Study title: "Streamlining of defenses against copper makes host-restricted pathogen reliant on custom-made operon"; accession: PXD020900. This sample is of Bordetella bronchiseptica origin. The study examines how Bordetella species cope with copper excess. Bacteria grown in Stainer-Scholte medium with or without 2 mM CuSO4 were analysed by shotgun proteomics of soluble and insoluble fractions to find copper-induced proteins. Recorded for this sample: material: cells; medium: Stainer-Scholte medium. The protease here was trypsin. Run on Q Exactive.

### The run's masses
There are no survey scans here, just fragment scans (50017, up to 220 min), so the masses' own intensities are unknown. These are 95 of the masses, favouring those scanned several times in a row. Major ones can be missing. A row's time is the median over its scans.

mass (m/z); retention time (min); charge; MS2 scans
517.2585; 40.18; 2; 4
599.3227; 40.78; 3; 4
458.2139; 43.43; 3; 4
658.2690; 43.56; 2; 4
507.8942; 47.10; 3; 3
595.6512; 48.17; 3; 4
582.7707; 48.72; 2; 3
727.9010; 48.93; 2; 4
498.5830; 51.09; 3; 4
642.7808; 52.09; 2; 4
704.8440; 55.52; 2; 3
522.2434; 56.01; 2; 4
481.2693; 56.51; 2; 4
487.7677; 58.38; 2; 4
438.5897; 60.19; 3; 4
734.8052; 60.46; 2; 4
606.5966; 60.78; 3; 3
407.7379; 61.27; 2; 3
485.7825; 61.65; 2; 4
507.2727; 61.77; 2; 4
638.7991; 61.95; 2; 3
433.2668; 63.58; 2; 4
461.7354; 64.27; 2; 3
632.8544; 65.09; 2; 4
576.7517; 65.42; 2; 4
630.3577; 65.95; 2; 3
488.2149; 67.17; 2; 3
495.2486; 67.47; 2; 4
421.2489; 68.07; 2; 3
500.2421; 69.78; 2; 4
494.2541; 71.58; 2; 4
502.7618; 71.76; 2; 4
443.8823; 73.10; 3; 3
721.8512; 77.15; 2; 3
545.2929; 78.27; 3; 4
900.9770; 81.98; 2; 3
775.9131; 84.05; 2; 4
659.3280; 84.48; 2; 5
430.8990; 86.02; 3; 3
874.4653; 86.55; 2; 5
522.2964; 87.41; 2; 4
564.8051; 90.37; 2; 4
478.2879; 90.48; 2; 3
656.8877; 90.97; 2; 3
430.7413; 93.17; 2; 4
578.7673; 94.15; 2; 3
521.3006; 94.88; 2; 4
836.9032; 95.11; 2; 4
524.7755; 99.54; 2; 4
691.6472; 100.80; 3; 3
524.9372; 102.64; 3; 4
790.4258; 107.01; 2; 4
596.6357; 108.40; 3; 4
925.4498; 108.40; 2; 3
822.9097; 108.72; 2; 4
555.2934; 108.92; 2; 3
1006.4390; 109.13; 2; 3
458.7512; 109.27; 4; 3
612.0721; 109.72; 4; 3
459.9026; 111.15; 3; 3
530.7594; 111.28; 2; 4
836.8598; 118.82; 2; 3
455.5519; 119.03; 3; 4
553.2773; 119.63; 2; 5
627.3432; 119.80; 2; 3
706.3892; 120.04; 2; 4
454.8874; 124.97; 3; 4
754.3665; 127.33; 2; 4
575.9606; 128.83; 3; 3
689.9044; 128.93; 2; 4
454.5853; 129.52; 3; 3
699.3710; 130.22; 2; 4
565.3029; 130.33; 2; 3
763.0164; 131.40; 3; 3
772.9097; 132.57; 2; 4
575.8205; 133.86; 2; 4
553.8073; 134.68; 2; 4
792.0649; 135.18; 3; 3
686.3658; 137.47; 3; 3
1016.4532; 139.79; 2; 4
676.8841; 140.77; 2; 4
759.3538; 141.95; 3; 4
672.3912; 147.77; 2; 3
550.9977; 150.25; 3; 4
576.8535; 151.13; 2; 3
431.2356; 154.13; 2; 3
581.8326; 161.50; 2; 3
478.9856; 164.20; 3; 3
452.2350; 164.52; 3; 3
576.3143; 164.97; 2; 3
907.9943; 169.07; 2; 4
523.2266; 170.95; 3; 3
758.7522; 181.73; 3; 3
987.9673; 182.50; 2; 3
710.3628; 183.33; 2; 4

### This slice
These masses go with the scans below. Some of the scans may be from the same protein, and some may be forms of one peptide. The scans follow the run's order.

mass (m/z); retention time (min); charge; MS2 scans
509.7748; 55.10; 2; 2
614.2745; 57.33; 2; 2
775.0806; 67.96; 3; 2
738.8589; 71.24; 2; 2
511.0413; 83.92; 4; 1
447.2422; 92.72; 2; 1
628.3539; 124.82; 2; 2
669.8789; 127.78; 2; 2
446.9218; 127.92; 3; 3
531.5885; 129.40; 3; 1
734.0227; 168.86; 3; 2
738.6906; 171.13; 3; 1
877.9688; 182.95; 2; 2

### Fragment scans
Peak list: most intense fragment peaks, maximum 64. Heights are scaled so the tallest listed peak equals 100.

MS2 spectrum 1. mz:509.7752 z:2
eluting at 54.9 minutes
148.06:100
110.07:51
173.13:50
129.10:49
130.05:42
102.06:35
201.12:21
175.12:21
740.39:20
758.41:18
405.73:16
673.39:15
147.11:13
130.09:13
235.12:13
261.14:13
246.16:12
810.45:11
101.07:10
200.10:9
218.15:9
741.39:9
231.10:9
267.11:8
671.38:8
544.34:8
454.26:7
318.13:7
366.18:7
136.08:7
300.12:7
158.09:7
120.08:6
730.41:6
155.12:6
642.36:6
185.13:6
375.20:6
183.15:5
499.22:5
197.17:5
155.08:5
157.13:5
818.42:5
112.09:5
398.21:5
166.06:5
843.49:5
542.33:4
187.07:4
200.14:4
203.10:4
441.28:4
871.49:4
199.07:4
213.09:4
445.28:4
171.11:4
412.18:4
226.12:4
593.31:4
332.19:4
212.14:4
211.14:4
Best hit: KIAQTESLE
Match probability: 0.99
Ions assigned:
* 101.07 = immonium Q
* 102.06 = immonium E
* 130.05 = y1-H2O
* 148.06 = y1
* 212.14 = b4-H2O^2
* 261.14 = y2
* 300.12 = int(TES-H2O)
* 318.13 = int(TES)
* 441.28 = b4
* 542.33 = b5
* 671.38 = b6
* 730.41 = a7
* 740.39 = b7-H2O
* 741.39 = b7-NH3
* 758.41 = b7
* 843.49 = a8
* 871.49 = b8

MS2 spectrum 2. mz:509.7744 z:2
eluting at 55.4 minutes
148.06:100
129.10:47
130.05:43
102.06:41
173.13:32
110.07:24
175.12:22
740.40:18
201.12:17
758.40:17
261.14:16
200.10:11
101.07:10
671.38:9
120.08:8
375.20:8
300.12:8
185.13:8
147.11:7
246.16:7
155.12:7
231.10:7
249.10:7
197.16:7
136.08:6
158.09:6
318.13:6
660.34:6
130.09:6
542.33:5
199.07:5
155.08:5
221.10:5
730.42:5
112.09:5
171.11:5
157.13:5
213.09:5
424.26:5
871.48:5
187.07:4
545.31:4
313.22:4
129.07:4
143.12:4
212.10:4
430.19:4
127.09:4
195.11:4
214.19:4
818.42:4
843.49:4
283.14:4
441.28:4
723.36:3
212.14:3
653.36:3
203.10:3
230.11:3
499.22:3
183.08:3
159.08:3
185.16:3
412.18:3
The same precursor as scan 1. The peaks in common include scan 1's b4, b5, b6, b7, b8, y1 and y2.
Best hit: KIAQTESLE
Match probability: 0.99
Ions assigned:
* 101.07 = immonium Q
* 102.06 = immonium E
* 130.05 = y1-H2O
* 148.06 = y1
* 212.14 = b4-H2O^2
* 214.19 = a2
* 261.14 = y2
* 300.12 = int(TES-H2O)
* 313.22 = b3
* 318.13 = int(TES)
* 424.26 = b4-NH3
* 430.19 = int(AQTE)
* 441.28 = b4
* 542.33 = b5
* 653.36 = b6-H2O
* 671.38 = b6
* 740.40 = b7-H2O
* 758.40 = b7
* 843.49 = a8
* 871.48 = b8

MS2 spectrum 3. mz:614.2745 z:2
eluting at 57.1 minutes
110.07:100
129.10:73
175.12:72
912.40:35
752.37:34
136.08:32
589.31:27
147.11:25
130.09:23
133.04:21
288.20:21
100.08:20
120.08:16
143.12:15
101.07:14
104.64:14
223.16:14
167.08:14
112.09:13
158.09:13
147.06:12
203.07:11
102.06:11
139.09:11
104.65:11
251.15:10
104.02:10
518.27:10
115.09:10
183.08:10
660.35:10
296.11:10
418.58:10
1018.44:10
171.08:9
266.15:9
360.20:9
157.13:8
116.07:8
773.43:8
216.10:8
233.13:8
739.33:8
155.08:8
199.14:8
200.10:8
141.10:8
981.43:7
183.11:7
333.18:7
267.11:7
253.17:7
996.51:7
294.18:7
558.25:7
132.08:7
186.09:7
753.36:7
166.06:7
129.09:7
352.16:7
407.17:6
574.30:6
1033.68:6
Best hit: SDIC[+57.0215]YATQNR
Match probability: 0.99
Ions assigned:
* 101.07 = immonium Q
* 112.09 = immonium R-NH3
* 133.04 = immonium C(cam)
* 136.08 = immonium Y
* 158.09 = y1-NH3
* 175.12 = y1
* 203.07 = b2
* 518.27 = y4
* 589.31 = y5
* 752.37 = y6
* 912.40 = y7

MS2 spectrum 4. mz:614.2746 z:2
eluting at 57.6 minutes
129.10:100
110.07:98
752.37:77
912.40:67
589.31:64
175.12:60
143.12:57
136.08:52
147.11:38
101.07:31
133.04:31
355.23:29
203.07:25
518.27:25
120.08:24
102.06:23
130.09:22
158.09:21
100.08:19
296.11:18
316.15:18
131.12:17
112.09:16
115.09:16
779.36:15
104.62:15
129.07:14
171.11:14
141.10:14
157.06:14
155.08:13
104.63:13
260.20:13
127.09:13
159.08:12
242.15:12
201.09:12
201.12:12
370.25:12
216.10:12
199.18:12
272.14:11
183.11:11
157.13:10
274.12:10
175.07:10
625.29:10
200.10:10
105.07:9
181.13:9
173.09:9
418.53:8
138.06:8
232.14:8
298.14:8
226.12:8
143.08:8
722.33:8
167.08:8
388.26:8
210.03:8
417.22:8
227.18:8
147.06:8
Same precursor as scan 3. Recurring here: scan 3's b2, y1, y4, y5, y6 and y7.
Best hit: SDIC[+57.0215]YATQNR
Match probability: 0.99
Ions assigned:
* 101.07 = immonium Q
* 112.09 = immonium R-NH3
* 133.04 = immonium C(cam)
* 136.08 = immonium Y
* 158.09 = y1-NH3
* 175.07 = a2
* 175.12 = y1
* 203.07 = b2
* 272.14 = y2-NH3
* 298.14 = b3-H2O
* 316.15 = b3
* 417.22 = y3
* 518.27 = y4
* 589.31 = y5
* 752.37 = y6
* 912.40 = y7

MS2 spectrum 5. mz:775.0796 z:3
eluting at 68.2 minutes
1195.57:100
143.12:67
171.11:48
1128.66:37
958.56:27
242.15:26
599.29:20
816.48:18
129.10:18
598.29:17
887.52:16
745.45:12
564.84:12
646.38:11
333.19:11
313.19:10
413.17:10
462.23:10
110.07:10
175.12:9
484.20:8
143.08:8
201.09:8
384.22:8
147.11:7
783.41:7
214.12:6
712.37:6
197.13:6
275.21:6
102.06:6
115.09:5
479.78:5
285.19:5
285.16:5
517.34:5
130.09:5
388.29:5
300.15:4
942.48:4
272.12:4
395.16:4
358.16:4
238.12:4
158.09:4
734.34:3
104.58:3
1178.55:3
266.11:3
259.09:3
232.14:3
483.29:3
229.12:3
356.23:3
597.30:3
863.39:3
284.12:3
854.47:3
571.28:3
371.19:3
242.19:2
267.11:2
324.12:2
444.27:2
Best hit: KGVAAYLIDGAHAIDPAWLQGR picked at isotope +1
Match probability: 0.40
Other possibilities: DWARLAPLQTHYLATRPGTR (0.05); another sequence or form (0.55)
More than one peptide fits the precursor and some of the fragments.
Ions assigned, assuming the first:
* 110.07 = immonium H
* 158.09 = y1-NH3
* 175.12 = y1
* 232.14 = y2
* 285.19 = b3
* 356.23 = b4
* 942.48 = y8

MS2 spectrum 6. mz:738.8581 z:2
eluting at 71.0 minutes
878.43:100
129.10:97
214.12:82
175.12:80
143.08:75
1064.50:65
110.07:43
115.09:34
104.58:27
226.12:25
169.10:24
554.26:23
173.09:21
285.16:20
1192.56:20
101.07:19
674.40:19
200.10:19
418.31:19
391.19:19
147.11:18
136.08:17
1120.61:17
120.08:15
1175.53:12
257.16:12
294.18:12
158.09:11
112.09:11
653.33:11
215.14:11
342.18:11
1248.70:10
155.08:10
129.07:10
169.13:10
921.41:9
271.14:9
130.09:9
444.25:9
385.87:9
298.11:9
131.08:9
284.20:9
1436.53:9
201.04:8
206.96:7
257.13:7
Best hit: AAAAQGEPQVYTDR
Match probability: 0.99
Ions assigned:
* 101.07 = immonium Q
* 112.09 = immonium R-NH3
* 115.09 = a2
* 136.08 = immonium Y
* 143.08 = b2
* 158.09 = y1-NH3
* 175.12 = y1
* 200.10 = int(AQ)
* 214.12 = b3
* 226.12 = int(PQ)
* 257.13 = int(AQG)
* 257.16 = a4
* 271.14 = int(AAQ)
* 285.16 = b4
* 342.18 = int(AAAQ)
* 391.19 = y3
* 554.26 = y4
* 653.33 = y5
* 878.43 = y7
* 1064.50 = y9
* 1175.53 = y10-NH3
* 1192.56 = y10

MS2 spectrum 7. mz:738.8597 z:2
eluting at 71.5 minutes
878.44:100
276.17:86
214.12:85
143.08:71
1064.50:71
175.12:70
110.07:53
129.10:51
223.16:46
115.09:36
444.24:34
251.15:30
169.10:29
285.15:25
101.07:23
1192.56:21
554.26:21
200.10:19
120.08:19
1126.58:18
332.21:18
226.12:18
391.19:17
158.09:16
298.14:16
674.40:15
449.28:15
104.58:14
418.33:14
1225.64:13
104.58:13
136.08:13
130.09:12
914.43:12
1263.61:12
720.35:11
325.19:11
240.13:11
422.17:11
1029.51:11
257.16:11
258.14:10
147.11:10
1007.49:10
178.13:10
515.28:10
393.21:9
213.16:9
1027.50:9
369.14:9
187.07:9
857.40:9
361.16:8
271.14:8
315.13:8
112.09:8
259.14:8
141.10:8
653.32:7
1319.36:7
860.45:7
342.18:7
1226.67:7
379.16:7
The same precursor as scan 6. The peaks in common include scan 6's b4, y1, y3, y4, y5, y7, y9 and y10.
Best hit: AAAAQGEPQVYTDR
Match probability: 0.95
Ions assigned:
* 101.07 = immonium Q
* 112.09 = immonium R-NH3
* 115.09 = a2
* 136.08 = immonium Y
* 143.08 = b2
* 158.09 = y1-NH3
* 175.12 = y1
* 187.07 = int(GE)
* 200.10 = int(AQ)
* 214.12 = b3
* 226.12 = int(PQ)
* 257.16 = a4
* 271.14 = int(AAQ)
* 285.15 = b4
* 315.13 = int(QGE)
* 325.19 = int(PQV)
* 342.18 = int(AAAQ)
* 391.19 = y3
* 554.26 = y4
* 653.32 = y5
* 878.44 = y7
* 1007.49 = y8
* 1064.50 = y9
* 1192.56 = y10
* 1263.61 = y11
Likely also present: HIVVLGHASC[+57.0215]GGIR (2+), giving b2 251.15, b4 449.28, y9 914.43, y11 1126.58, y12 1225.64

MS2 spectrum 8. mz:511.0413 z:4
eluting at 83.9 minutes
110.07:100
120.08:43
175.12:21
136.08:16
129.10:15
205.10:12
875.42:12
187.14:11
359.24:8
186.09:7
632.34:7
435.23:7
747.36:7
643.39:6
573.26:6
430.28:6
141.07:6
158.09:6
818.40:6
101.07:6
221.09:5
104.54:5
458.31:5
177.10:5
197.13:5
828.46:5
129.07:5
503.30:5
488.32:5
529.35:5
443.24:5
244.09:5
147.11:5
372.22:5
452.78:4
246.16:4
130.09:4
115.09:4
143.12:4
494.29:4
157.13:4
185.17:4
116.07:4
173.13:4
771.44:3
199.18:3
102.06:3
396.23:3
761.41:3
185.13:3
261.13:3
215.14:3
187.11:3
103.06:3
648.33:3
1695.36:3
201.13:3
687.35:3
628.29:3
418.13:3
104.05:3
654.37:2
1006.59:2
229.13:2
Best hit: HSTRPVLLTHANANAVIAR
Match probability: 0.99
Ions assigned:
* 110.07 = immonium H
* 158.09 = y1-NH3
* 175.12 = y1
* 229.13 = y2-NH3
* 246.16 = y2
* 359.24 = y3
* 396.23 = b7^2
* 443.24 = b12^3
* 452.78 = b8^2
* 458.31 = y4
* 494.29 = b9-H2O^2
* 503.30 = b9^2
* 529.35 = y5
* 643.39 = y6
* 771.44 = y15-H2O^2
* 828.46 = y8

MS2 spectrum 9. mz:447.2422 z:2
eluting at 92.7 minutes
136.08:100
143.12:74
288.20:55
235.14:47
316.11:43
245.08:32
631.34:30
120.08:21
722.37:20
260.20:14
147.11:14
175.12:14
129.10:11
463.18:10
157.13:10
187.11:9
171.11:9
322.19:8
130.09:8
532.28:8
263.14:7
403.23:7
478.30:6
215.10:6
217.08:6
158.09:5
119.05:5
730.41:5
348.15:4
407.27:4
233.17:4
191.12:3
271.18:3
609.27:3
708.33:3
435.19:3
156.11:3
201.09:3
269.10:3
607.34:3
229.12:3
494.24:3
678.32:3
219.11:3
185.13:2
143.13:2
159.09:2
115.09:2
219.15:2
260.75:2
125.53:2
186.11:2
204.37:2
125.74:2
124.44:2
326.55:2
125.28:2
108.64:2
Best hit: YVVEDLR
Match probability: 0.99
Ions assigned:
* 136.08 = immonium Y
* 158.09 = y1-NH3
* 175.12 = y1
* 217.08 = int(ED-CO)
* 229.12 = int(VE)
* 235.14 = a2
* 245.08 = int(ED)
* 263.14 = b2
* 271.18 = y2-NH3
* 288.20 = y2
* 403.23 = y3
* 532.28 = y4
* 631.34 = y5
* 730.41 = y6
Likely also present: AVDEAFIK (2+), giving y1 147.11, b2 171.11, y2 260.20, y3 407.27, y4 478.30, y5 607.34, y6 722.37

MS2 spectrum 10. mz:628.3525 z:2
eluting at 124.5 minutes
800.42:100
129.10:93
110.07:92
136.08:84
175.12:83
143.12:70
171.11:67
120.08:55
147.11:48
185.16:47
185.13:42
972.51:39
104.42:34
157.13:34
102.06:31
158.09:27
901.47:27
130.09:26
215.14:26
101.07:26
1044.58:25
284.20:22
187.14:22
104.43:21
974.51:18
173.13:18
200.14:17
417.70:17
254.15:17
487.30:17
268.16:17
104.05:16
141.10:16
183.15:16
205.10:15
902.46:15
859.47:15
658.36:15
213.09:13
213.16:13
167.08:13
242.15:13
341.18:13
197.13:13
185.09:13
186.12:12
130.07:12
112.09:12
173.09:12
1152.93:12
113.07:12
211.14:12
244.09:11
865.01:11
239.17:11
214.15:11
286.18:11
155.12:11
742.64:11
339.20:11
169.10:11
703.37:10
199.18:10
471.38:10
Best hit: VAIATPSEALGAR
Match probability: 0.99
Ions assigned:
* 102.06 = immonium E
* 112.09 = immonium R-NH3
* 143.12 = a2
* 158.09 = y1-NH3
* 171.11 = b2
* 175.12 = y1
* 242.15 = int(ALG)
* 268.16 = int(IAT-H2O)
* 284.20 = b3
* 286.18 = int(IAT)
* 487.30 = y5
* 703.37 = y7
* 800.42 = y8
* 901.47 = y9
* 972.51 = y10

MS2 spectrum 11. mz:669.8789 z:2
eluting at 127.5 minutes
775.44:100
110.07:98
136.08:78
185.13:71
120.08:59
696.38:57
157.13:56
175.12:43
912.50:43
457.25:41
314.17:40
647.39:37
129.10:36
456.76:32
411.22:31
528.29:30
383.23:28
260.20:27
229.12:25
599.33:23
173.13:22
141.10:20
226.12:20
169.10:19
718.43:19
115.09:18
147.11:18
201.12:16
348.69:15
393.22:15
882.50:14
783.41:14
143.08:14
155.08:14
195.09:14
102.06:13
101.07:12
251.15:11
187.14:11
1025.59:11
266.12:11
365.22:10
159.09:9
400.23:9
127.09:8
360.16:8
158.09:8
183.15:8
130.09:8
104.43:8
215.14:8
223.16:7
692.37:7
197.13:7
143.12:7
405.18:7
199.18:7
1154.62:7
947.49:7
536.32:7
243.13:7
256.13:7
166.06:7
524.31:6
Best hit: ALELHGAPIYVR
Match probability: 0.99
Ions assigned:
* 102.06 = immonium E
* 110.07 = immonium H
* 136.08 = immonium Y
* 141.10 = int(AP-CO)
* 157.13 = a2
* 158.09 = y1-NH3
* 169.10 = int(AP)
* 175.12 = y1
* 185.13 = b2
* 195.09 = int(HG)
* 215.14 = int(LE-CO)
* 223.16 = int(LH-CO)
* 226.12 = int(GAP)
* 243.13 = int(LE)
* 251.15 = int(LH)
* 266.12 = int(HGA)
* 314.17 = b3
* 456.76 = y8^2
* 647.39 = y5
* 692.37 = b7
* 718.43 = y6
* 775.44 = y7
* 912.50 = y8
* 1025.59 = y9
* 1154.62 = y10

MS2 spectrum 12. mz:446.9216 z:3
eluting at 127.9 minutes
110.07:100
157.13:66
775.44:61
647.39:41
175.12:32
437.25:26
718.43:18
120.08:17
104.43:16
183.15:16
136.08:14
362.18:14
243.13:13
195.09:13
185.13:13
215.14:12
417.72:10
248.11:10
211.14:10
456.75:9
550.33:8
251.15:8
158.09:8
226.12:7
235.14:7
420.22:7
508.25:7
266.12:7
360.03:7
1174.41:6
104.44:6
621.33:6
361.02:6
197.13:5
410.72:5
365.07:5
The same neutral mass as scan 11, at another charge and at about the same time. Shared peaks include that scan's b2, y1, y5, y6, y7 and y8^2.
Best hit: ALELHGAPIYVR
Match probability: 0.99
Ions assigned:
* 110.07 = immonium H
* 136.08 = immonium Y
* 157.13 = a2
* 158.09 = y1-NH3
* 175.12 = y1
* 183.15 = int(PI-CO)
* 185.13 = b2
* 195.09 = int(HG)
* 211.14 = int(PI)
* 215.14 = int(LE-CO)
* 226.12 = int(GAP)
* 243.13 = int(LE)
* 251.15 = int(LH)
* 266.12 = int(HGA)
* 420.22 = y3-NH3
* 437.25 = y3
* 456.75 = y8^2
* 550.33 = y4
* 621.33 = b6
* 647.39 = y5
* 718.43 = y6
* 775.44 = y7

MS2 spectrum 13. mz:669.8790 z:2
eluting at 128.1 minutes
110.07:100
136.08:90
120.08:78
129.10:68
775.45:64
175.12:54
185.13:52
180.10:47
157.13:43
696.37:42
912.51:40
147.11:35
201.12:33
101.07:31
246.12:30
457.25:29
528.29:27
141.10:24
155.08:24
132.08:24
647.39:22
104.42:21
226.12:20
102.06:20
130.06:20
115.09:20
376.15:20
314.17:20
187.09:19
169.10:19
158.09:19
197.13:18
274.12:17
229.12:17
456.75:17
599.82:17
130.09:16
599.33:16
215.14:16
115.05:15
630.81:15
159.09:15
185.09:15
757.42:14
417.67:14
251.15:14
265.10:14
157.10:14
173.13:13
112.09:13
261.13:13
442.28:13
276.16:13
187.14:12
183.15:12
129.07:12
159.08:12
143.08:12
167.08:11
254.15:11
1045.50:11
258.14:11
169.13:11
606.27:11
The same precursor as scan 11. The peaks in common include that scan's b2, b3, y1, y5, y7, y8 and y8^2.
Best hit: ALELHGAPIYVR
Match probability: 0.99
Ions assigned:
* 102.06 = immonium E
* 110.07 = immonium H
* 112.09 = immonium R-NH3
* 136.08 = immonium Y
* 157.13 = a2
* 158.09 = y1-NH3
* 175.12 = y1
* 185.13 = b2
* 226.12 = int(GAP)
* 314.17 = b3
* 456.75 = y8^2
* 647.39 = y5
* 775.45 = y7
* 912.51 = y8

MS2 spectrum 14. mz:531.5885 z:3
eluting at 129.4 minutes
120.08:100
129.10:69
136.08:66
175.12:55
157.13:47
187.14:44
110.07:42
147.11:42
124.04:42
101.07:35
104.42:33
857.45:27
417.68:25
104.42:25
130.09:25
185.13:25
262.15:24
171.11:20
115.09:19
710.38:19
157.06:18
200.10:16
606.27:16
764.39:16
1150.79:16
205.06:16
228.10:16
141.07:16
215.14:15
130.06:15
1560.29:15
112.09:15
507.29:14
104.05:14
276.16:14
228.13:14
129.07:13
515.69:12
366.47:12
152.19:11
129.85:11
Best hit: unassigned

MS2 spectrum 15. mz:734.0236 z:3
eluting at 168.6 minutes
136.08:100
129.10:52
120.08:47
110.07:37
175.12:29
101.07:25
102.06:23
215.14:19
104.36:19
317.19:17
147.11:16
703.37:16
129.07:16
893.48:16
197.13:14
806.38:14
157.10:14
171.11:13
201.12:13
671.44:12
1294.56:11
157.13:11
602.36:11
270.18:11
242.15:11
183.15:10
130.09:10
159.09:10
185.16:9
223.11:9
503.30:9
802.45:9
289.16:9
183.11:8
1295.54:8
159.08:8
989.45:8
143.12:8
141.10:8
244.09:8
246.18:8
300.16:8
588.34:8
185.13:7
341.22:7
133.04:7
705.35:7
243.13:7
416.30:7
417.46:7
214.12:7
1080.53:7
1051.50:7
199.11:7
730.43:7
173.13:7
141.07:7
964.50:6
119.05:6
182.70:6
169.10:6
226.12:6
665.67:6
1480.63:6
Best hit: VGIAIDLSHC[+57.0215]AEQTC[+57.0215]LDAAR
Match probability: 0.90
Ions assigned:
* 101.07 = immonium Q
* 102.06 = immonium E
* 110.07 = immonium H
* 129.10 = a2
* 133.04 = immonium C(cam)
* 157.10 = b2
* 175.12 = y1
* 242.15 = int(GIA)
* 270.18 = b3
* 300.16 = int(AID)
* 317.19 = y3
* 341.22 = b4
* 806.38 = y7
* 1294.56 = y11

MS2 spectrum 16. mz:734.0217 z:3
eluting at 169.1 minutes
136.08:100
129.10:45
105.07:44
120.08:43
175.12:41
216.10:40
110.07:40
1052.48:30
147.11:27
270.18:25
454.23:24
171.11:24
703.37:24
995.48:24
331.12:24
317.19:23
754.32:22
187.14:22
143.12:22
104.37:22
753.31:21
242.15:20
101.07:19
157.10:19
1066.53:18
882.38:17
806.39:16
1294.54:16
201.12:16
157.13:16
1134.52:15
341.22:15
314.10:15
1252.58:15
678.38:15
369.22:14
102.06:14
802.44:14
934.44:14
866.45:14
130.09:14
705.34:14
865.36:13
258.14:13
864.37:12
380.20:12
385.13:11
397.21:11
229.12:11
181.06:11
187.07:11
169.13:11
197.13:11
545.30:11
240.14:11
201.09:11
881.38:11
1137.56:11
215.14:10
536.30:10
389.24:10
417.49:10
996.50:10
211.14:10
Same precursor as scan 15. The peaks in common include that scan's b2, b3, b4, y1, y3, y7 and y11.
Best hit: VGIAIDLSHC[+57.0215]AEQTC[+57.0215]LDAAR
Match probability: 0.99
Ions assigned:
* 101.07 = immonium Q
* 102.06 = immonium E
* 110.07 = immonium H
* 129.10 = a2
* 157.10 = b2
* 175.12 = y1
* 242.15 = int(GIA)
* 270.18 = b3
* 317.19 = y3
* 341.22 = b4
* 385.13 = int(SHC[+57.0215])
* 545.30 = y5
* 705.34 = y6
* 806.39 = y7
* 865.36 = y15-NH3^2
* 934.44 = y8
* 1066.53 = b10
* 1134.52 = y10
* 1137.56 = b11
* 1294.54 = y11

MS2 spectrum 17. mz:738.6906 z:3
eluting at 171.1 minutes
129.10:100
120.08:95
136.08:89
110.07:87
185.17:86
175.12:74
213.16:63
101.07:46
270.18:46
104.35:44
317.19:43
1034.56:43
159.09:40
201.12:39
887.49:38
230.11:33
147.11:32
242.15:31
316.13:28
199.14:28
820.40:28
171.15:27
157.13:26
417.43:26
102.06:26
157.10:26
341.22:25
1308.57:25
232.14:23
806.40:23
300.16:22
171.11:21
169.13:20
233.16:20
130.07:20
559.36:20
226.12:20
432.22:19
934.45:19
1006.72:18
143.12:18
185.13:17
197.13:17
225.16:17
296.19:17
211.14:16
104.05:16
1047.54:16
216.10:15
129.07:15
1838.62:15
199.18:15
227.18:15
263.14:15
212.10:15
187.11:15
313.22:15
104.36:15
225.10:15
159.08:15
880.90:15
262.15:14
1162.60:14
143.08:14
Best hit: VGIAIDLSHC[+57.0215]AEQTC[+71.0371]LDAAR
Match probability: 0.40
Other possibilities: another sequence or form (0.60)
Ions assigned:
* 101.07 = immonium Q
* 102.06 = immonium E
* 110.07 = immonium H
* 129.10 = a2
* 157.10 = b2
* 175.12 = y1
* 242.15 = int(GIA)
* 270.18 = b3
* 300.16 = int(AID)
* 313.22 = a4
* 317.19 = y3
* 341.22 = b4
* 432.22 = y4
* 820.40 = y7
* 1308.57 = y11

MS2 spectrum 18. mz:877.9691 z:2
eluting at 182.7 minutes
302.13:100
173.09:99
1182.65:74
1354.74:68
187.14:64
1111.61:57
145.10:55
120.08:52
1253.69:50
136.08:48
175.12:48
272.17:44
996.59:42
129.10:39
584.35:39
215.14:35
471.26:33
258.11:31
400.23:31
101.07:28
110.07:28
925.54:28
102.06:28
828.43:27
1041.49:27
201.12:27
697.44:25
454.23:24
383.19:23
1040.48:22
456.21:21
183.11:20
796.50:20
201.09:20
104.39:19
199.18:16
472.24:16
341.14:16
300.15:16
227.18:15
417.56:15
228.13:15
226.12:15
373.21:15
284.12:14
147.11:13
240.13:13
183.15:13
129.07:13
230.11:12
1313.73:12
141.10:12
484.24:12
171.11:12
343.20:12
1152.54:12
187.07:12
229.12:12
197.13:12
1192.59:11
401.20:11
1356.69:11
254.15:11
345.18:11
Best hit: TAEVTAADAEVLLAQPR
Match probability: 0.99
Ions assigned:
* 101.07 = immonium Q
* 102.06 = immonium E
* 145.10 = a2
* 173.09 = b2
* 175.12 = y1
* 183.11 = int(VT-H2O)
* 187.07 = int(AD)
* 199.18 = int(LL-CO)
* 201.09 = int(AE)
* 201.12 = int(VT)
* 226.12 = int(QP)
* 227.18 = int(LL)
* 229.12 = int(EV)
* 258.11 = int(AAD)
* 272.17 = y2
* 284.12 = b3-H2O
* 300.15 = int(AEV)
* 302.13 = b3
* 343.20 = int(VTAA)
* 373.21 = a4
* 383.19 = b4-H2O
* 400.23 = y3
* 401.20 = b4
* 471.26 = y4
* 484.24 = b5-H2O
* 584.35 = y5
* 697.44 = y6
* 796.50 = y7
* 925.54 = y8
* 996.59 = y9
* 1040.48 = b11-H2O
* 1041.49 = b11-H2O isotope
* 1111.61 = y10
* 1182.65 = y11
* 1253.69 = y12
* 1354.74 = y13

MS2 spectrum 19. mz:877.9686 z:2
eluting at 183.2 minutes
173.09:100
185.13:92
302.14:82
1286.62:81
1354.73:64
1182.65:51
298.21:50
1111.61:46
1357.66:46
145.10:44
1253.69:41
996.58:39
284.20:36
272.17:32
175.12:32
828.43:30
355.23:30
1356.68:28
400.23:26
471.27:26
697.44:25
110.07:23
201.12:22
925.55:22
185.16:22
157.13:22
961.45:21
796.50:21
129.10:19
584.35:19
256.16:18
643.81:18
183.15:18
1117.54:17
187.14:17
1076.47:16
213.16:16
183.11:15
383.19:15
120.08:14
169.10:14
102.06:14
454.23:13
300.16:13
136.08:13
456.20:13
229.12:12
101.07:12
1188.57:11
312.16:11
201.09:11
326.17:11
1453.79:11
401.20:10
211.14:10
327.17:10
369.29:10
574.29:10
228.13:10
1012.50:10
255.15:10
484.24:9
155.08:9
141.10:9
The same precursor as scan 18. The peaks in common include that scan's y6, y7, y8, y9, y10, y11, y12 and y13.
Best hit: TAEVTAADAEVLLAQPR
Match probability: 0.99
Ions assigned:
* 101.07 = immonium Q
* 102.06 = immonium E
* 145.10 = a2
* 155.08 = b2-H2O
* 173.09 = b2
* 175.12 = y1
* 183.11 = int(VT-H2O)
* 185.16 = int(VL-CO)
* 201.09 = int(AE)
* 201.12 = int(VT)
* 213.16 = int(VL)
* 229.12 = int(EV)
* 255.15 = y2-NH3
* 272.17 = y2
* 300.16 = int(AEV)
* 302.14 = b3
* 383.19 = b4-H2O
* 400.23 = y3
* 401.20 = b4
* 471.27 = y4
* 484.24 = b5-H2O
* 584.35 = y5
* 697.44 = y6
* 796.50 = y7
* 925.55 = y8
* 996.58 = y9
* 1111.61 = y10
* 1182.65 = y11
* 1253.69 = y12
* 1354.73 = y13
Likely also present: IALVAPLDQC[+57.0215]VQAAER (2+), giving b2 185.13, b3 298.21, y5 574.29, y8 961.45, y11 1286.62, y12 1357.66

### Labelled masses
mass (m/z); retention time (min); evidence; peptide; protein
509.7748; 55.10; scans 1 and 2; KIAQTESLE; ispH
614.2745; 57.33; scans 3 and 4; SDIC[+57.0215]YATQNR; ispH
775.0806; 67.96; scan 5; KGVAAYLIDGAHAIDPAWLQGR picked at isotope +1 (only a guess); ispH, if the peptide is right
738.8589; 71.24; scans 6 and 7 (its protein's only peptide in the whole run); AAAAQGEPQVYTDR; bioF (rests on one peptide)
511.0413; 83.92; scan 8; HSTRPVLLTHANANAVIAR; Dipeptidase (A0A0H3LR64)
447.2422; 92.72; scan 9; YVVEDLR; ispH
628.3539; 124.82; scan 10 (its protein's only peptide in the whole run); VAIATPSEALGAR; ABC transporter, substrate-binding protein, family 7 (A0ABR4RE50) (rests on one peptide)
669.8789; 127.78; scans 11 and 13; ALELHGAPIYVR; ispH
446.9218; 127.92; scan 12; ALELHGAPIYVR; ispH
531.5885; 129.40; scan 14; unknown; -
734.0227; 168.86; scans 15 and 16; VGIAIDLSHC[+57.0215]AEQTC[+57.0215]LDAAR; Dipeptidase (A0A0H3LR64)
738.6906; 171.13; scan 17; VGIAIDLSHC[+57.0215]AEQTC[+71.0371]LDAAR (only a guess); Dipeptidase (A0A0H3LR64), if the peptide is right
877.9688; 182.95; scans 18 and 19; TAEVTAADAEVLLAQPR; ispH

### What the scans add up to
- Scans 1, 2, 3, 4, 9, 11, 12, 13, 18 and 19: 5 peptides of 4-hydroxy-3-methylbut-2-enyl diphosphate reductase (ispH, Q7WHF2). These scans cover residues 3-19, 35-46, 54-60, 201-210 and 318-326 of its 326 residues. Scan 5 may belong here too.
- Scans 8, 15 and 16: 2 peptides of Dipeptidase (BB0772, A0A0H3LR64). These scans cover residues 170-208 of its 357 residues. Scan 17 may belong here too.